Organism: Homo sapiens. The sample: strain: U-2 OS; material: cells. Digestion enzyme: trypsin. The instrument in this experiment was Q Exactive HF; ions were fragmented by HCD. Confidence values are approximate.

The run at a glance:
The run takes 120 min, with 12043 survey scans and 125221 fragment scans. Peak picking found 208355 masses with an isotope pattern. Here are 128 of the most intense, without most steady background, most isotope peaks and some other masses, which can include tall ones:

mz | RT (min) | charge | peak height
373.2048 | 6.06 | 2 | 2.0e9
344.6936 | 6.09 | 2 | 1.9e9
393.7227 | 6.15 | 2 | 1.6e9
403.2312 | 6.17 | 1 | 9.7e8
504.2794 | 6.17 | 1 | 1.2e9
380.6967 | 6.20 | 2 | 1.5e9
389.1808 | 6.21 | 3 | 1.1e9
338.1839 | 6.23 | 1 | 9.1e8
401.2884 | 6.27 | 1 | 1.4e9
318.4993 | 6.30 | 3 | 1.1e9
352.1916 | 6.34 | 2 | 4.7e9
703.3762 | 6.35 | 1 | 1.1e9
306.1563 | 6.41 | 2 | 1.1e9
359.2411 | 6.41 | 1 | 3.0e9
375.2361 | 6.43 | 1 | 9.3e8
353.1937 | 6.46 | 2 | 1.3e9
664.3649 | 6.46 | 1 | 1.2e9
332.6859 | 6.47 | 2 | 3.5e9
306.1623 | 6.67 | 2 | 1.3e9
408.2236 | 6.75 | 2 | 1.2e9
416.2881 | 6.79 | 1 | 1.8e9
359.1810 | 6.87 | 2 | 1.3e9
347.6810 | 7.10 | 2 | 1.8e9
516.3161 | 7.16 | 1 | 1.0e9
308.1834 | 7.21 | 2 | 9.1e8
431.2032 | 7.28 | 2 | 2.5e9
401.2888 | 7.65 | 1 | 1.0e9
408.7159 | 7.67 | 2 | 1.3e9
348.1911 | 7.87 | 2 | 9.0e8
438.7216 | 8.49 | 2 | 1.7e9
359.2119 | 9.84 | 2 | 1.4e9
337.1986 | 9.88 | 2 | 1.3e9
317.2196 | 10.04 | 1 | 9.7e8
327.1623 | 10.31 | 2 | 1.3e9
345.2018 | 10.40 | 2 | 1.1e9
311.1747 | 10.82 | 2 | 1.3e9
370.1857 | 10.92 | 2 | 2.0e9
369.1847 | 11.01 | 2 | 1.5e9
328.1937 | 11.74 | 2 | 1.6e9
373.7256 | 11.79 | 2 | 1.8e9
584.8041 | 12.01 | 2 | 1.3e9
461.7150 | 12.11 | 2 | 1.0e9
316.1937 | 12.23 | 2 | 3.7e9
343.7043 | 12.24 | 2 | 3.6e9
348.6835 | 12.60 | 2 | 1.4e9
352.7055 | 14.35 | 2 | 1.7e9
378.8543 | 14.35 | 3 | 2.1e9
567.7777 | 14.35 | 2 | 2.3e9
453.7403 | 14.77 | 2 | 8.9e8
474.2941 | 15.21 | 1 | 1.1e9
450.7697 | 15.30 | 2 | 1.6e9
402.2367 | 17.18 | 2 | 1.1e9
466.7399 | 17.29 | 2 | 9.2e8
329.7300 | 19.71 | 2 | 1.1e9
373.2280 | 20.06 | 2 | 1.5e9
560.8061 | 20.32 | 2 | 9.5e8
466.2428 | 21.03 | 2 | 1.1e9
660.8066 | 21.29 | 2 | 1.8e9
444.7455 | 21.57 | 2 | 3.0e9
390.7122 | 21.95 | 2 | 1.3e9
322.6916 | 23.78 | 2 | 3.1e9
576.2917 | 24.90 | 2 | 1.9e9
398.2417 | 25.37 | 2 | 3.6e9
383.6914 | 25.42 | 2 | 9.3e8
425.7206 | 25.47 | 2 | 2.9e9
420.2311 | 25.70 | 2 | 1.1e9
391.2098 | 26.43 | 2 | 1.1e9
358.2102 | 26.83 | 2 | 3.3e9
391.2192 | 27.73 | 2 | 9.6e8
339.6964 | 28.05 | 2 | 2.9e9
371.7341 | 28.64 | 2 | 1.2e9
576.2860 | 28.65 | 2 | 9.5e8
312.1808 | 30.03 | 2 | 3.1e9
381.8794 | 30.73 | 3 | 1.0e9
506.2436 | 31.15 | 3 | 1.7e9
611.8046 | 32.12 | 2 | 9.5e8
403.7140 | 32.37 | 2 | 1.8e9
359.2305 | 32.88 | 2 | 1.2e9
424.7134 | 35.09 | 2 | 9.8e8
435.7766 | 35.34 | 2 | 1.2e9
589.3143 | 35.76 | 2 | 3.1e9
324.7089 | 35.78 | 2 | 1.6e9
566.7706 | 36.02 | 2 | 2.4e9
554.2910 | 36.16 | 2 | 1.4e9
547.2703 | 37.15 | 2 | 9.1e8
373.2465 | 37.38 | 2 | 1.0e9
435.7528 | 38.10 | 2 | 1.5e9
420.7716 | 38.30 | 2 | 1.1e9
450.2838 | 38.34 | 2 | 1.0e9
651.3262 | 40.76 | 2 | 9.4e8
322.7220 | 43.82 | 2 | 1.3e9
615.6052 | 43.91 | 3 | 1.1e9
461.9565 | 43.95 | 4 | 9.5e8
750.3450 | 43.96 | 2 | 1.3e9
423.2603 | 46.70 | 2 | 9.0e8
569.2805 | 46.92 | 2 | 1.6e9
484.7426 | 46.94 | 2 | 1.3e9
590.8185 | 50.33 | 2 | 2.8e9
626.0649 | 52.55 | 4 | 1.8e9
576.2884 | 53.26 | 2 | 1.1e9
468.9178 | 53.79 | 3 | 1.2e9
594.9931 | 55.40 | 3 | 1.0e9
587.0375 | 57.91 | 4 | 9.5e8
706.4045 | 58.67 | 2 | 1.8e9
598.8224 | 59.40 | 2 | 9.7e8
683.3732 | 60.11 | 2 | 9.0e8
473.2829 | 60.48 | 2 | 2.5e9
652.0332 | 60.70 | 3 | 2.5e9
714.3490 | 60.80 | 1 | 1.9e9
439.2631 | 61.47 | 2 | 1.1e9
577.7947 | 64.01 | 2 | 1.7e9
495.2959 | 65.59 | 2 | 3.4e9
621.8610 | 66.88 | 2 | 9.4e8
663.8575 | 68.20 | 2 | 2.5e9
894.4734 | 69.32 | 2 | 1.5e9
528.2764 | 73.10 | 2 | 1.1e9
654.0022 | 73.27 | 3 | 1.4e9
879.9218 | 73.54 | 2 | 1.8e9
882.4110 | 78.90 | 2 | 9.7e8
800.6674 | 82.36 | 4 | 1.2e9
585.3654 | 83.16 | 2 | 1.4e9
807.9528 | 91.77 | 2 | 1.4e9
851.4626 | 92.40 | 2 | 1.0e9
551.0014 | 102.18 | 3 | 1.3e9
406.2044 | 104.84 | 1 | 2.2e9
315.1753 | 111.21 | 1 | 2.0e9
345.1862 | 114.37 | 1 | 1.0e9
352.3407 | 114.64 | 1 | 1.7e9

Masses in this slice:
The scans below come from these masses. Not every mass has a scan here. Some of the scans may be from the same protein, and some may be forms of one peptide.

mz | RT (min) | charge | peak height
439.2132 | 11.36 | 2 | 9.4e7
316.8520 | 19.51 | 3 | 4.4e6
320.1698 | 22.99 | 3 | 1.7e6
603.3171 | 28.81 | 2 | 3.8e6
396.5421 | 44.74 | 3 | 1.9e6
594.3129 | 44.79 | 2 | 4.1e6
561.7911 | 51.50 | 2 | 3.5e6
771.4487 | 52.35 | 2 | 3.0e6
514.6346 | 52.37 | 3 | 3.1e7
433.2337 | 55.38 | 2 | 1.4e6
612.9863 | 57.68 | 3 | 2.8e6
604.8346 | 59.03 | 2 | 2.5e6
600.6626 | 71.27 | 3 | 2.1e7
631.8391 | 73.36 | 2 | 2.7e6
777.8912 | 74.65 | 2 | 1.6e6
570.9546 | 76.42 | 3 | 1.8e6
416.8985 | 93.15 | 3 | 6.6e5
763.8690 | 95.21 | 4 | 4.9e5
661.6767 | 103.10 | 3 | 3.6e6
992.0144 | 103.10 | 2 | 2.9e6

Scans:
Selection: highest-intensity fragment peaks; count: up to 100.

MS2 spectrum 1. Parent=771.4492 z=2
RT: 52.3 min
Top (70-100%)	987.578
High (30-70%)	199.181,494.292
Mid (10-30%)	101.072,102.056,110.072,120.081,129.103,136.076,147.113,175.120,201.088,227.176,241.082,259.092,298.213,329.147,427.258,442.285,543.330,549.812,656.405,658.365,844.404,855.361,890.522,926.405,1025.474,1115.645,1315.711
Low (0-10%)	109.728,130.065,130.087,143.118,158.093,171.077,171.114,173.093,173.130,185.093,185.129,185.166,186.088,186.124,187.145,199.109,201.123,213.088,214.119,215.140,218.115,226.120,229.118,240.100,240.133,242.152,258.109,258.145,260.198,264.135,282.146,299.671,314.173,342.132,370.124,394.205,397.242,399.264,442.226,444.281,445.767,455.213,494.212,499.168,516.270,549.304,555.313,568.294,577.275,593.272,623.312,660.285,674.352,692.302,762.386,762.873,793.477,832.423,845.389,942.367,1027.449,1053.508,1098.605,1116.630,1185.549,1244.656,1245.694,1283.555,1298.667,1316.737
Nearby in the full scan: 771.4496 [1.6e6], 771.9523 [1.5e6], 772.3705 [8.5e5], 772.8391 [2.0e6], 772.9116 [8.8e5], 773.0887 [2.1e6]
Fragment ions: 175.120 is y1 +R, 442.285 is y4 +PGI, 543.330 is y5 +T, 656.405 is y6 +L, 793.477 is y7 +H, 397.242 is y7^2+, 890.522 is y8 +P, 445.767 is y8^2+, 987.578 is y9 +P, 494.292 is y9^2+, 1115.645 is y10 +Q, 1244.656 is y11 +E, 1315.711 is y12 +A, 658.365 is y12^2+, 227.176 is b2 +LI, 298.213 is b3 +A, 427.258 is b4 +E, 555.313 is b5 +Q, 158.093 is y1-NH3, 1098.605 is y10-NH3, 549.304 is y10-H2O^2+, 549.812 is y10-NH3^2+, 1298.667 is y12-NH3, 199.181 is a2, 399.264 is a4, 143.118 is int GI-CO, 171.114 is int GI, 173.093 is int AE-CO, 185.129 is int IA, 187.145 is int LT-CO, 199.109 is int TP, 201.088 is int AE, 215.140 is int LT, 226.120 is int QP, 240.100 is int EQ-H2O, 258.109 is int EQ, 314.173 is int IAE, 329.147 is int AEQ, 101.072 is Imm-Q, 102.056 is Imm-E, 110.072 is Imm-H
Proposed peptide: LIAEQPPHLTPGIR, probability 99%

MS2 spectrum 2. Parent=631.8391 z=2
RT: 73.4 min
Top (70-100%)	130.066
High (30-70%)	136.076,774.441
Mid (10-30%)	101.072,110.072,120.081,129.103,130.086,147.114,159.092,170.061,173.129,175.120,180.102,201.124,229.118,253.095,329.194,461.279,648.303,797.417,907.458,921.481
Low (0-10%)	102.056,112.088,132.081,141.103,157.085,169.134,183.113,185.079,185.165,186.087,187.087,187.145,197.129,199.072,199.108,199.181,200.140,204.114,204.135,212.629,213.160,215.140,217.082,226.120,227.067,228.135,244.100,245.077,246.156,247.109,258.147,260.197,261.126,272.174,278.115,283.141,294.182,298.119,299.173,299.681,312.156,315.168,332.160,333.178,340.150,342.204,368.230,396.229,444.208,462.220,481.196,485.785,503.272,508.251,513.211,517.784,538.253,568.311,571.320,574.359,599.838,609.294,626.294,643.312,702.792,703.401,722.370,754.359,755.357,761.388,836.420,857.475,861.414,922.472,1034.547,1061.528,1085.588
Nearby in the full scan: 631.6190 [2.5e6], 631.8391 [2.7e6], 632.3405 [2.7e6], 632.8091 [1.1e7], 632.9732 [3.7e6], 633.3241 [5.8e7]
Fragment ions: 147.114 is y1 +K, 260.197 is y2 +L, 461.279 is y4 +SN, 574.359 is y5 +I, 703.401 is y6 +E, 774.441 is y7 +A, 921.481 is y8 +M[+15.9949], 1034.547 is y9 +L, 517.784 is y9^2+, 229.118 is b2 +LD, 342.204 is b3 +L, 129.103 is y1-H2O, 130.086 is y1-NH3, 857.475 is y8-CH4SO, 485.785 is y9-CH4SO^2+, 1085.588 is y10-CH4SO, 201.124 is a2, 599.838 is parent-CH4SO^2+, 102.056 is Imm-E
Proposed peptide: LDLM[+15.9949]AEISNLK, probability 99%
Apparently also in the isolation window: EDIANLADEFK/2 at m/z 632.81, with 245.077 is b2, 294.182 is y2, 538.253 is y4, 609.294 is y5, 836.420 is y7, 907.458 is y8

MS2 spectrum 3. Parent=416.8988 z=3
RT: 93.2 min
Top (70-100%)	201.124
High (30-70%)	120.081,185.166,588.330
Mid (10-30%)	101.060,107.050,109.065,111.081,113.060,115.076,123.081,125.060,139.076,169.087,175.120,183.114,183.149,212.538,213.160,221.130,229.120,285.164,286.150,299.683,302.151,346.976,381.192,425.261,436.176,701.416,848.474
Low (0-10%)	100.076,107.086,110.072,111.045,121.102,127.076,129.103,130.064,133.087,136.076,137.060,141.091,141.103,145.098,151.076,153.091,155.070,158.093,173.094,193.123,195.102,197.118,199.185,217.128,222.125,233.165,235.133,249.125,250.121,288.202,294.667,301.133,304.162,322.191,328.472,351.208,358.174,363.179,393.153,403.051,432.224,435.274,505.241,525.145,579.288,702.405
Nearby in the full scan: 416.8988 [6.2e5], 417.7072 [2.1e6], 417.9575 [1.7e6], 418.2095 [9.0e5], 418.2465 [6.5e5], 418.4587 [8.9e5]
Fragment ions: 175.120 is y1 +R, 288.202 is y2 +L, 425.261 is y3 +H, 588.330 is y4 +Y, 294.667 is y4^2+, 701.416 is y5 +L, 351.208 is y5^2+, 848.474 is y6 +F, 229.120 is b2 +DL, 158.093 is y1-NH3, 286.150 is y4-NH3^2+, 201.124 is a2, 110.072 is Imm-H, 120.081 is Imm-F, 136.076 is Imm-Y
Proposed peptide: DLATFLYHLR, probability 99%

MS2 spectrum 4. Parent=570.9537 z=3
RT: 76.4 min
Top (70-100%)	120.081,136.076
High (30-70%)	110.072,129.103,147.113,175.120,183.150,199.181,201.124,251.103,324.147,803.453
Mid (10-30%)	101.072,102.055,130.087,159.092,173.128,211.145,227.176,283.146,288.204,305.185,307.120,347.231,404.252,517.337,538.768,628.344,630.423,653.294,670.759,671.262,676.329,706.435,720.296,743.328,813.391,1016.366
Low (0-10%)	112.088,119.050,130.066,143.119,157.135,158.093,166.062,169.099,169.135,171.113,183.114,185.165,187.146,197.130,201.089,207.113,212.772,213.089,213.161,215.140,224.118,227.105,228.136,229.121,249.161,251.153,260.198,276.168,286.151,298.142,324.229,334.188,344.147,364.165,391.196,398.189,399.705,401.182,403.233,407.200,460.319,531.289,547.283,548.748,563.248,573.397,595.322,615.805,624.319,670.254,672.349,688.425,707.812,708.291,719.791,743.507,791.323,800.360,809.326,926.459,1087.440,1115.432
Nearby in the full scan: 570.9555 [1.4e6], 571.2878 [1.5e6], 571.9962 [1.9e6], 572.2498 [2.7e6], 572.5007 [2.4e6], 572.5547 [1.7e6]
Fragment ions: 147.113 is y1 +K, 260.198 is y2 +L, 347.231 is y3 +S, 460.319 is y4 +L, 573.397 is y5 +L, 688.425 is y6 +D, 803.453 is y7 +D, 398.189 is b3 +M[+15.9949]LH, 708.291 is b5 +YM[+15.9949], 809.326 is b6 +T, 129.103 is y1-H2O, 130.087 is y1-NH3, 197.130 is b2-CH4SO, 334.188 is b3-CH4SO, 791.323 is b6-H2O, 344.147 is int DDL, 110.072 is Imm-H, 136.076 is Imm-Y
Proposed peptide: M[+15.9949]LHYM[+15.9949]TVDDLLSLK, probability 99%

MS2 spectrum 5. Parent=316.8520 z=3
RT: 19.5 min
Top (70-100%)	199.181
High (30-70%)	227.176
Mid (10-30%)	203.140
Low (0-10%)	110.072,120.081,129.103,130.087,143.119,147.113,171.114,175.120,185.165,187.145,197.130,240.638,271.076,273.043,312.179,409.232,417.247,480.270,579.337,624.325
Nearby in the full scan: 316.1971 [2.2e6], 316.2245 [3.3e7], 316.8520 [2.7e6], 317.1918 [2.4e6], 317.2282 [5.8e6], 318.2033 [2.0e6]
Fragment ions: 175.120 is y1 +R, 312.179 is y2 +H, 409.232 is y3 +P, 579.337 is y5 +GL, 110.072 is Imm-H
Proposed peptide: AQVAGLPHR, probability 90%

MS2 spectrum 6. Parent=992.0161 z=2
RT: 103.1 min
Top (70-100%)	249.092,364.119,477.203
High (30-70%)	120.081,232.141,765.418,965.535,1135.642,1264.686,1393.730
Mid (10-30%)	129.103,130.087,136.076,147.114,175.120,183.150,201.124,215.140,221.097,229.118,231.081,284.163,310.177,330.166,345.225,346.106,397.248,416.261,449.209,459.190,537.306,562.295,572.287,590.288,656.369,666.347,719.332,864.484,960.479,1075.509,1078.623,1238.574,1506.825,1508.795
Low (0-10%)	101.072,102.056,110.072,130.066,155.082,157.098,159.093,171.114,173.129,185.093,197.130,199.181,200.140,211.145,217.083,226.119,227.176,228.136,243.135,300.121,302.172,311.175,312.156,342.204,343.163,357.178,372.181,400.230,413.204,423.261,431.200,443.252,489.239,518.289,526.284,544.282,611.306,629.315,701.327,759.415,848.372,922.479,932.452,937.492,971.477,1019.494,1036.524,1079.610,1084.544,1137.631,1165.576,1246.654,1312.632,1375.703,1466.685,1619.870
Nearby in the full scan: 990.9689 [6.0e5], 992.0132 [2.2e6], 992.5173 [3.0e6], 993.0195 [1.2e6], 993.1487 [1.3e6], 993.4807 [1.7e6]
Fragment ions: 147.114 is y1 +K, 310.177 is y2 +Y, 423.261 is y3 +I, 537.306 is y4 +N, 666.347 is y5 +E, 765.418 is y6 +V, 864.484 is y7 +V, 965.535 is y8 +T, 1078.623 is y9 +I, 1135.642 is y10 +G, 1264.686 is y11 +E, 1393.730 is y12 +E, 1506.825 is y13 +L, 249.092 is b2 +M[+15.9949]T, 364.119 is b3 +D, 477.203 is b4 +L, 590.288 is b5 +L, 719.332 is b6 +E, 848.372 is b7 +E, 129.103 is y1-H2O, 130.087 is y1-NH3, 185.093 is b2-CH4SO, 231.081 is b2-H2O, 300.121 is b3-CH4SO, 346.106 is b3-H2O, 413.204 is b4-CH4SO, 459.190 is b4-H2O, 701.327 is b6-H2O, 221.097 is a2, 449.209 is a4, 562.295 is a5, 171.114 is int GI, 173.129 is int TV-CO, 197.130 is int IT-H2O, 199.181 is int LL-CO, 200.140 is int NI-CO, 201.124 is int TV, 215.140 is int IT, 217.083 is int TD, 227.176 is int LL, 228.136 is int NI, 229.118 is int DL, 243.135 is int LE, 312.156 is int TDL-H2O, 330.166 is int TDL, 342.204 is int DLL, 343.163 is int VEN, 357.178 is int ENI, 372.181 is int LEE, 443.252 is int TDLL, 102.056 is Imm-E, 136.076 is Imm-Y
Proposed peptide: M[+15.9949]TDLLEEGITVVENIYK, probability 90%

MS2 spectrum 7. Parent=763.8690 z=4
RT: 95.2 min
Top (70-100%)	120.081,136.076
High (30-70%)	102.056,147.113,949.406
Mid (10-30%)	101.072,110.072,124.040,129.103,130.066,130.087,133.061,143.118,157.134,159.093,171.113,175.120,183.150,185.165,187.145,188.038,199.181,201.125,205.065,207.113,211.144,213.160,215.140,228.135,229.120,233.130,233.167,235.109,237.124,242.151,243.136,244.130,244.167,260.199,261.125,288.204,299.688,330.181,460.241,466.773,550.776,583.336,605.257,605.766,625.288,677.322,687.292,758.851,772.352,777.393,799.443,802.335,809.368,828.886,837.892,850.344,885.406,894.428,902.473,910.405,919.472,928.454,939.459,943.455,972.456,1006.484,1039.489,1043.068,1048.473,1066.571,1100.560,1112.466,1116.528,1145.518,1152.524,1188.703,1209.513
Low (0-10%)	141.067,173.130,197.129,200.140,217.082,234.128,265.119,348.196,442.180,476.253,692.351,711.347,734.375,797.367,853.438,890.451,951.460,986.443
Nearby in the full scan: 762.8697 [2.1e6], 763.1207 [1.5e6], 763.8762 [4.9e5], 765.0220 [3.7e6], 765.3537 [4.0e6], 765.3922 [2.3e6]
Fragment ions: 175.120 is y1 +R, 288.204 is y2 +L, 583.336 is y5 +GTH, 677.322 is y12^2+, 758.851 is y13^2+ +Y, 809.368 is y14^2+ +T, 837.892 is y15^2+ +G, 894.428 is y16^2+ +I, 442.180 is b3 +FFM[+15.9949], 910.405 is b7, 1152.524 is b9 +LE, 828.886 is y15-H2O^2+, 1006.484 is y18-H2O^2+, 711.347 is int PAWNLE, 101.072 is Imm-Q, 102.056 is Imm-E, 110.072 is Imm-H, 120.081 is Imm-F, 136.076 is Imm-Y, 159.093 is Imm-W
Proposed peptide: FFM[+15.9949]PAWNLEIIGTYAQTEM[+15.9949]GHGTHLR, probability 90%

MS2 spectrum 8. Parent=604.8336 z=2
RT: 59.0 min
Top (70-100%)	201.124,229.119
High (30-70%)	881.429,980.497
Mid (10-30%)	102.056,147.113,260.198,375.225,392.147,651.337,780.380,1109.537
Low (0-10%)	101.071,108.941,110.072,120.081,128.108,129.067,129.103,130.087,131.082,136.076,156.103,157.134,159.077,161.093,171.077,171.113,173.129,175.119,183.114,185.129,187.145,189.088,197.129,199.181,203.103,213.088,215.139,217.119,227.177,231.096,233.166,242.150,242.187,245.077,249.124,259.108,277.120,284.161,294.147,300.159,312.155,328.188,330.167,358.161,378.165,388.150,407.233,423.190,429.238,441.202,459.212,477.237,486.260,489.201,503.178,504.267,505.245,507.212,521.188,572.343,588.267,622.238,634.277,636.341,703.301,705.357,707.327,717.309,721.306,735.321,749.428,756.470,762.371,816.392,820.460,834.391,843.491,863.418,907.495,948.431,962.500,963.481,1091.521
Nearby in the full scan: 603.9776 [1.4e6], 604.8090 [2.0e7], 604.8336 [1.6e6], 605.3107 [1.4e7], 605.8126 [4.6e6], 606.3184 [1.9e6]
Fragment ions: 147.113 is y1 +K, 294.147 is y2 +M[+15.9949], 407.233 is y3 +L, 636.341 is y5 +TQ, 749.428 is y6 +L, 820.460 is y7 +A, 907.495 is y8 +S, 189.088 is b2 +TS, 129.103 is y1-H2O, 130.087 is y1-NH3, 277.120 is y2-NH3, 572.343 is y5-CH4SO, 843.491 is y8-CH4SO, 171.077 is b2-H2O, 284.161 is b3-H2O, 161.093 is a2, 101.071 is Imm-Q
Proposed peptide: TSLSALTQLM[+15.9949]K, probability 90%
Apparently also in the isolation window: VEVTEFEDIK/2 at m/z 604.81, with 229.119 is b2, 260.198 is y2, 328.188 is b3, 375.225 is y3, 429.238 is b4, 504.267 is y4, 651.337 is y5, 780.380 is y6, 834.391 is b7, 881.429 is y7, 980.497 is y8, 1109.537 is y9

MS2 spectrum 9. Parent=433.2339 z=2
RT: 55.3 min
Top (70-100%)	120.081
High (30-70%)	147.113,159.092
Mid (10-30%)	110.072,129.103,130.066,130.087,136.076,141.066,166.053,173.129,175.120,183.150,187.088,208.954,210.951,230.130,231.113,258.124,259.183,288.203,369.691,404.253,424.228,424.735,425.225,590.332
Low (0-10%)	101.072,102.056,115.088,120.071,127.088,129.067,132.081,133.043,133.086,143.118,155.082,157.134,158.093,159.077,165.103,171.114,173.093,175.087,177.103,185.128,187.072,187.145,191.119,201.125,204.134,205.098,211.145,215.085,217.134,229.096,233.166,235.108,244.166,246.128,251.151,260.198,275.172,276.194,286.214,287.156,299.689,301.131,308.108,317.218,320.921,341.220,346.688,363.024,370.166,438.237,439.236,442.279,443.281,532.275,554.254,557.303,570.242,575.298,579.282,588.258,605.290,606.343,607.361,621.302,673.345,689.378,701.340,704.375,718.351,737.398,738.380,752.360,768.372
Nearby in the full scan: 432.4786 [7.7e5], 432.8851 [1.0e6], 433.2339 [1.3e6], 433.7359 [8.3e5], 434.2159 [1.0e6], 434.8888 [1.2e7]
Fragment ions: 147.113 is y1 +K, 260.198 is y2 +L, 317.218 is y3 +G, 404.253 is y4 +S, 590.332 is y5 +W, 737.398 is y6 +F, 129.103 is y1-H2O, 130.087 is y1-NH3, 287.156 is y5-NH3^2+, 258.124 is b2-H2O, 588.258 is b5-H2O, 701.340 is b6-H2O, 101.072 is a1, 424.228 is parent-H2O^2+, 120.081 is Imm-F, 159.092 is Imm-W
Proposed peptide: QFWSGLK, probability 99%

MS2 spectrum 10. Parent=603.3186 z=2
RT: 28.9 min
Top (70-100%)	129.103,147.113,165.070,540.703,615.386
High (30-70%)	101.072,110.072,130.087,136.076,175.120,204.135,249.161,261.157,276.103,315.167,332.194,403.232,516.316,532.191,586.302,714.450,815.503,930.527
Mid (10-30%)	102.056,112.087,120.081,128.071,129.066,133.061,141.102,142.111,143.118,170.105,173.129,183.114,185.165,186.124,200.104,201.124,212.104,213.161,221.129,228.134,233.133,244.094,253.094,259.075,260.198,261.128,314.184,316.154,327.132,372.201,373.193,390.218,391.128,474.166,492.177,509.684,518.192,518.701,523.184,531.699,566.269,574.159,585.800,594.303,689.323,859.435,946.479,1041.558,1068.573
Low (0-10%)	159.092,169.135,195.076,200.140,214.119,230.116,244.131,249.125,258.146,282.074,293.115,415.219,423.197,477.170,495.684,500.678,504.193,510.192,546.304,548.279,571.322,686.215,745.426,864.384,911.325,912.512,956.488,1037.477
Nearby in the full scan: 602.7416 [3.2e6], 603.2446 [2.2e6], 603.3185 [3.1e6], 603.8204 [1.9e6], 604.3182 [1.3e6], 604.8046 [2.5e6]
Fragment ions: 147.113 is y1 +K, 204.135 is y2 +G, 332.194 is y3 +Q, 403.232 is y4 +A, 516.316 is y5 +L, 615.386 is y6 +V, 714.450 is y7 +V, 815.503 is y8 +T, 930.527 is y9 +D, 276.103 is b2 +M[+15.9949]Q, 391.128 is b3 +D, 492.177 is b4 +T, 129.103 is y1-H2O, 130.087 is y1-NH3, 186.124 is y2-H2O, 314.184 is y3-H2O, 315.167 is y3-NH3, 912.512 is y9-H2O, 1041.558 is y10-NH3, 212.104 is b2-CH4SO, 259.075 is b2-NH3, 327.132 is b3-CH4SO, 474.166 is b4-H2O, 594.303 is parent-H2O^2+, 316.154 is int DTV, 415.219 is int DTVV, 101.072 is Imm-Q
Proposed peptide: M[+15.9949]QDTVVLAQGK, probability 99%

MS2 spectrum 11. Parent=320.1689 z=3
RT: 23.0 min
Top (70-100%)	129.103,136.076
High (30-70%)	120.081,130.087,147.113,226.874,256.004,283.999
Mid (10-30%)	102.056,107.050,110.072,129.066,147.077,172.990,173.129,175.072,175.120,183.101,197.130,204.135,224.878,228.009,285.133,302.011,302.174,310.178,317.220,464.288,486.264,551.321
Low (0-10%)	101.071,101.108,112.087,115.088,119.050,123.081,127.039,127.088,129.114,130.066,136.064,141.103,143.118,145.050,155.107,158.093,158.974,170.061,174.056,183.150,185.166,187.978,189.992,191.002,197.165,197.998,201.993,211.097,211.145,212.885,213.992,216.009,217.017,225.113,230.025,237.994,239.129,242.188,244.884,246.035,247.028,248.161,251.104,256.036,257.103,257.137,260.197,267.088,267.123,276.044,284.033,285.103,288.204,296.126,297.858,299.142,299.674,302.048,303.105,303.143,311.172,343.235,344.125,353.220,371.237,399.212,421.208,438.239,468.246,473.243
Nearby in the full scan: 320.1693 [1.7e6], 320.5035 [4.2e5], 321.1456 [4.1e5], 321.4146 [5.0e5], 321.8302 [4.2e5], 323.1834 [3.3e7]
Fragment ions: 147.113 is y1 +K, 310.178 is y2 +Y, 473.243 is y3 +Y, 242.188 is b2 +KL, 371.237 is b3 +E, 486.264 is b4 +D, 129.103 is y1-H2O, 130.087 is y1-NH3, 147.077 is y2-NH3^2+, 353.220 is b3-H2O, 468.246 is b4-H2O, 101.108 is a1, 343.235 is a3, 102.056 is Imm-E, 136.076 is Imm-Y
Proposed peptide: KLEDYYK, probability 80%

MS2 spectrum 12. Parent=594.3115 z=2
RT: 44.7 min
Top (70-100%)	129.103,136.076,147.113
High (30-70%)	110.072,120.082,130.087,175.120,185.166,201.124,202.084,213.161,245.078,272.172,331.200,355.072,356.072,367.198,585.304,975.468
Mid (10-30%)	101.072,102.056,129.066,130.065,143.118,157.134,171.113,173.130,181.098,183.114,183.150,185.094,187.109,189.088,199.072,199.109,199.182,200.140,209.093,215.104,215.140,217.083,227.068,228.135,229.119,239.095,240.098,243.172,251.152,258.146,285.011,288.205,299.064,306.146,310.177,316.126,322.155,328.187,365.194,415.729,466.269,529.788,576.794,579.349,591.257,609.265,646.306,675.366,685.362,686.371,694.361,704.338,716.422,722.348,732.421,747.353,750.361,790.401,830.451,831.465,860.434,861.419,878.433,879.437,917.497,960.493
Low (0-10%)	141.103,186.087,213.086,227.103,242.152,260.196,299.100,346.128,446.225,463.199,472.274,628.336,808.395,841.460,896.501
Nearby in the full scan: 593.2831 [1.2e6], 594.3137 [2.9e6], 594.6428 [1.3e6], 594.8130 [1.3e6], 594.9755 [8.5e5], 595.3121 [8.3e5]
Fragment ions: 147.113 is y1 +K, 310.177 is y2 +Y, 367.198 is y3 +G, 466.269 is y4 +V, 579.349 is y5 +L, 830.451 is y7 +NH, 415.729 is y7^2+, 472.274 is y8^2+ +L, 529.788 is y9^2+ +D, 245.078 is b2 +ED, 609.265 is b5 +LNH, 722.348 is b6 +L, 878.433 is b8 +VG, 129.103 is y1-H2O, 130.087 is y1-NH3, 227.068 is b2-H2O, 591.257 is b5-H2O, 704.338 is b6-H2O, 860.434 is b8-H2O, 861.419 is b8-NH3, 102.056 is a1, 217.083 is a2, 585.304 is parent-H2O^2+, 365.194 is int LNH, 110.072 is Imm-H, 136.076 is Imm-Y
Proposed peptide: EDLNHLVGYK, probability 99%

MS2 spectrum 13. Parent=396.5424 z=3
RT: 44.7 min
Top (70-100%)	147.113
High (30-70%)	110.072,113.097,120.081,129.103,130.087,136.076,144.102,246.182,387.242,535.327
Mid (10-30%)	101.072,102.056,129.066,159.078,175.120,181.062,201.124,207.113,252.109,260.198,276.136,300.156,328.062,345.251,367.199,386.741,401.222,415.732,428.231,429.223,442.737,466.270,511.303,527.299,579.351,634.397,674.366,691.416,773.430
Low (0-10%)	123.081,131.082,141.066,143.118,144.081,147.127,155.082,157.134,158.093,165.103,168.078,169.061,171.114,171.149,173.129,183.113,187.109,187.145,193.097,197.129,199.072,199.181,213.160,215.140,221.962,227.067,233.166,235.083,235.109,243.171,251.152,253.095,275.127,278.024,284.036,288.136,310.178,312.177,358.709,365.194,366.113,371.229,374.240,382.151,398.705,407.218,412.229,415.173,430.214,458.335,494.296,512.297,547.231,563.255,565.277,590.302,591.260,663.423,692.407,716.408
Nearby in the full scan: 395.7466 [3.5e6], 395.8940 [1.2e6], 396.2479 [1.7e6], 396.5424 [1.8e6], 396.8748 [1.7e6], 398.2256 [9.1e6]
Same neutral mass as scan 12, at another charge and at about the same time. Shared peaks include scan 12's y1, y2, y3, y4, y5 and y7^2+.
Fragment ions: 147.113 is y1 +K, 310.178 is y2 +Y, 367.199 is y3 +G, 466.270 is y4 +V, 579.351 is y5 +L, 716.408 is y6 +H, 358.709 is y6^2+, 415.732 is y7^2+ +N, 129.103 is y1-H2O, 130.087 is y1-NH3, 407.218 is y7-NH3^2+, 227.067 is b2-H2O, 591.260 is b5-H2O, 102.056 is a1, 365.194 is int LNH, 110.072 is Imm-H, 136.076 is Imm-Y
Proposed peptide: EDLNHLVGYK, probability 99%

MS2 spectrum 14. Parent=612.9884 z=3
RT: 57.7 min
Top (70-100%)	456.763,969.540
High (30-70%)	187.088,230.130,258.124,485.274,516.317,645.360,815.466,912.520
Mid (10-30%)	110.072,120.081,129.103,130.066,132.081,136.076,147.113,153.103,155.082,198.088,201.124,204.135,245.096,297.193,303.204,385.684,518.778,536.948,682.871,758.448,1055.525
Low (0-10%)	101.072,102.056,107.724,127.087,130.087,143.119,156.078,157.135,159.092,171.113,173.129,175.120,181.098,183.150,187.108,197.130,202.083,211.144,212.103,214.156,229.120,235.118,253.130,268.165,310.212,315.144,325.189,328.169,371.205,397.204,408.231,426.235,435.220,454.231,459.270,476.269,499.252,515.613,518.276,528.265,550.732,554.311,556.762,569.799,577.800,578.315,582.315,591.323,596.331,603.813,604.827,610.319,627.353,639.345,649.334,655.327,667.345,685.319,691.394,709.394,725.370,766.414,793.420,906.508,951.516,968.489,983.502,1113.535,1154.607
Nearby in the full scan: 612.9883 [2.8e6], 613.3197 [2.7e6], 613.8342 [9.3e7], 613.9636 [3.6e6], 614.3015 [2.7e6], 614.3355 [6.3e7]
Fragment ions: 175.120 is y1 +R, 459.270 is y4 +GNL, 596.331 is y5 +H, 725.370 is y6 +E, 968.489 is y9 +SGV, 1055.525 is y10 +S, 528.265 is y10^2+, 1154.607 is y11 +V, 577.800 is y11^2+, 682.871 is y13^2+ +PL, 536.948 is y15^3+ +PM[+15.9949], 229.120 is b2 +DI, 201.124 is a2, 102.056 is Imm-E, 110.072 is Imm-H
Proposed peptide: DIPM[+15.9949]PLVSSGVEHGNLR, probability 90%
Apparently also in the isolation window: AWGPGLEGGVVGK/2 at m/z 613.83, with 147.113 is y1, 204.135 is y2, 258.124 is b2, 303.204 is y3, 315.144 is b3, 516.317 is y6, 645.360 is y7, 758.448 is y8, 815.466 is y9, 912.520 is y10, 969.540 is y11

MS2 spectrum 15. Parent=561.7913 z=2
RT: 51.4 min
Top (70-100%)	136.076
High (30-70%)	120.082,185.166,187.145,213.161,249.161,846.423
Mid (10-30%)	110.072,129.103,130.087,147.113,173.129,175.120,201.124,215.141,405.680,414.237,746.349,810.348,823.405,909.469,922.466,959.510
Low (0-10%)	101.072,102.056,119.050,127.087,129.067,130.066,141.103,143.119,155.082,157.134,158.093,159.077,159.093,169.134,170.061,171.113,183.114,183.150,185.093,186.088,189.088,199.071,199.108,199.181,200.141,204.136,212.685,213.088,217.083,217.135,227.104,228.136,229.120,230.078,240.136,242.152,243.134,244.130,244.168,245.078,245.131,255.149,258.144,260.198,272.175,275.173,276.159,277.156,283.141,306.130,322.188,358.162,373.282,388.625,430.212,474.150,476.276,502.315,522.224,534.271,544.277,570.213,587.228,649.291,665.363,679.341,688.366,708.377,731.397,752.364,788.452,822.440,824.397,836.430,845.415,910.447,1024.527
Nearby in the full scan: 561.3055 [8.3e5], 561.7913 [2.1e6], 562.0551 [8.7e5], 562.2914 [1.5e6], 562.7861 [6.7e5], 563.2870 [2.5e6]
Fragment ions: 147.113 is y1 +K, 260.198 is y2 +L, 373.282 is y3 +L, 731.397 is y6 +NDE, 846.423 is y7 +D, 959.510 is y8 +L, 277.156 is b2 +YL, 129.103 is y1-H2O, 130.087 is y1-NH3, 249.161 is a2, 358.162 is int DEL, 474.150 is int DNDE, 102.056 is Imm-E, 136.076 is Imm-Y
Proposed peptide: YLDNDELLK, probability 95%

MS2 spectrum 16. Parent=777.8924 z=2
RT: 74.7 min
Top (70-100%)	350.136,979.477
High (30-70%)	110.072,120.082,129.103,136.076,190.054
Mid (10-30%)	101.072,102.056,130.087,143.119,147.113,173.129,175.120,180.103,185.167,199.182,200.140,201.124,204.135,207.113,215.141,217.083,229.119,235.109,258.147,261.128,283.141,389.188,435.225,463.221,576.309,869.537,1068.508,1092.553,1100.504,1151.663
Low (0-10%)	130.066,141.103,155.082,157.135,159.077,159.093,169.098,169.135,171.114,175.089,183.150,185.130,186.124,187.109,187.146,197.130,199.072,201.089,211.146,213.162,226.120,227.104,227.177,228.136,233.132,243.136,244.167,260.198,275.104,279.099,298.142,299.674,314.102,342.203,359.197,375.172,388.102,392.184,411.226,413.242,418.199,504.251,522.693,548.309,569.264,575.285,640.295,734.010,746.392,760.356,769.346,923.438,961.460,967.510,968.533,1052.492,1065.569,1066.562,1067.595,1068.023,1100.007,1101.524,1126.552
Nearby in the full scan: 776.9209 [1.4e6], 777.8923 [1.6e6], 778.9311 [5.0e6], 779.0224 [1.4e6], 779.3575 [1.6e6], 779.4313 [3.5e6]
Fragment ions: 147.113 is y1 +K, 411.226 is y3 +TY, 640.295 is y5 +ND, 769.346 is y6 +E, 979.477 is y8 +PI, 1092.553 is y9 +L, 235.109 is b2 +AY, 350.136 is b3 +D, 463.221 is b4 +L, 576.309 is b5 +L, 129.103 is y1-H2O, 130.087 is y1-NH3, 961.460 is y8-H2O, 1126.552 is b10-H2O, 207.113 is a2, 435.225 is a4, 548.309 is a5, 342.203 is int DLL, 392.184 is int YDL, 102.056 is Imm-E, 136.076 is Imm-Y
Proposed peptide: AYDLLPIENDTYK, probability 99%

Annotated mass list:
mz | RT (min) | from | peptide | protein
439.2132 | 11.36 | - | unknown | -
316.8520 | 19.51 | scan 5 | AQVAGLPHR | GCFC2
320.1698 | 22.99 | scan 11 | KLEDYYK (uncertain) | STXBP3, if the peptide is right
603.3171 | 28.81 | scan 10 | M[+15.9949]QDTVVLAQGK | PPFIBP1
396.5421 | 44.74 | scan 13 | EDLNHLVGYK | NUDT15
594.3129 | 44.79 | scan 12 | EDLNHLVGYK | NUDT15
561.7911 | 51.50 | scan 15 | YLDNDELLK | ZNF598
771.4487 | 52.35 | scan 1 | LIAEQPPHLTPGIR | PSPH
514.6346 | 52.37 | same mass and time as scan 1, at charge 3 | LIAEQPPHLTPGIR | PSPH
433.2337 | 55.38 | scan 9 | QFWSGLK | GCFC2
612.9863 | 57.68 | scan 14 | DIPM[+15.9949]PLVSSGVEHGNLR | ELP3
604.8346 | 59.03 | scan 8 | TSLSALTQLM[+15.9949]K | STXBP3
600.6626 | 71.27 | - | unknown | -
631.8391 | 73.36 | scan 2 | LDLM[+15.9949]AEISNLK | PPFIBP1
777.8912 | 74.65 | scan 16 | AYDLLPIENDTYK | STXBP3
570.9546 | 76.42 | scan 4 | M[+15.9949]LHYM[+15.9949]TVDDLLSLK | PPFIBP1
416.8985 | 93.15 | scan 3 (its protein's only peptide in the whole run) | DLATFLYHLR | SLC12A6 (rests on one peptide)
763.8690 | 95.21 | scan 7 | FFM[+15.9949]PAWNLEIIGTYAQTEM[+15.9949]GHGTHLR | a variant or close relative of ACOX1
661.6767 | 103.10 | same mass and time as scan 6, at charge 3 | M[+15.9949]TDLLEEGITVVENIYK | STXBP3
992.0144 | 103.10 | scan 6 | M[+15.9949]TDLLEEGITVVENIYK | STXBP3

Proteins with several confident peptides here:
- Scans 2, 4 and 10: 3 peptides of Liprin-beta-1 (PPFIBP1, Q86W92). These scans cover residues 170-180, 339-349 and 749-762 of its 1011 residues.
- Scans 5 and 9: 2 peptides of Intron Large complex component GCFC2 (GCFC2, P16383). These scans cover residues 52-60 and 646-652 of its 781 residues.
- Scans 6, 8 and 16: 3 peptides of Syntaxin-binding protein 3 (STXBP3, O00186). These scans cover residues 51-67, 258-270 and 322-332 of its 592 residues. Scan 11 may belong here too.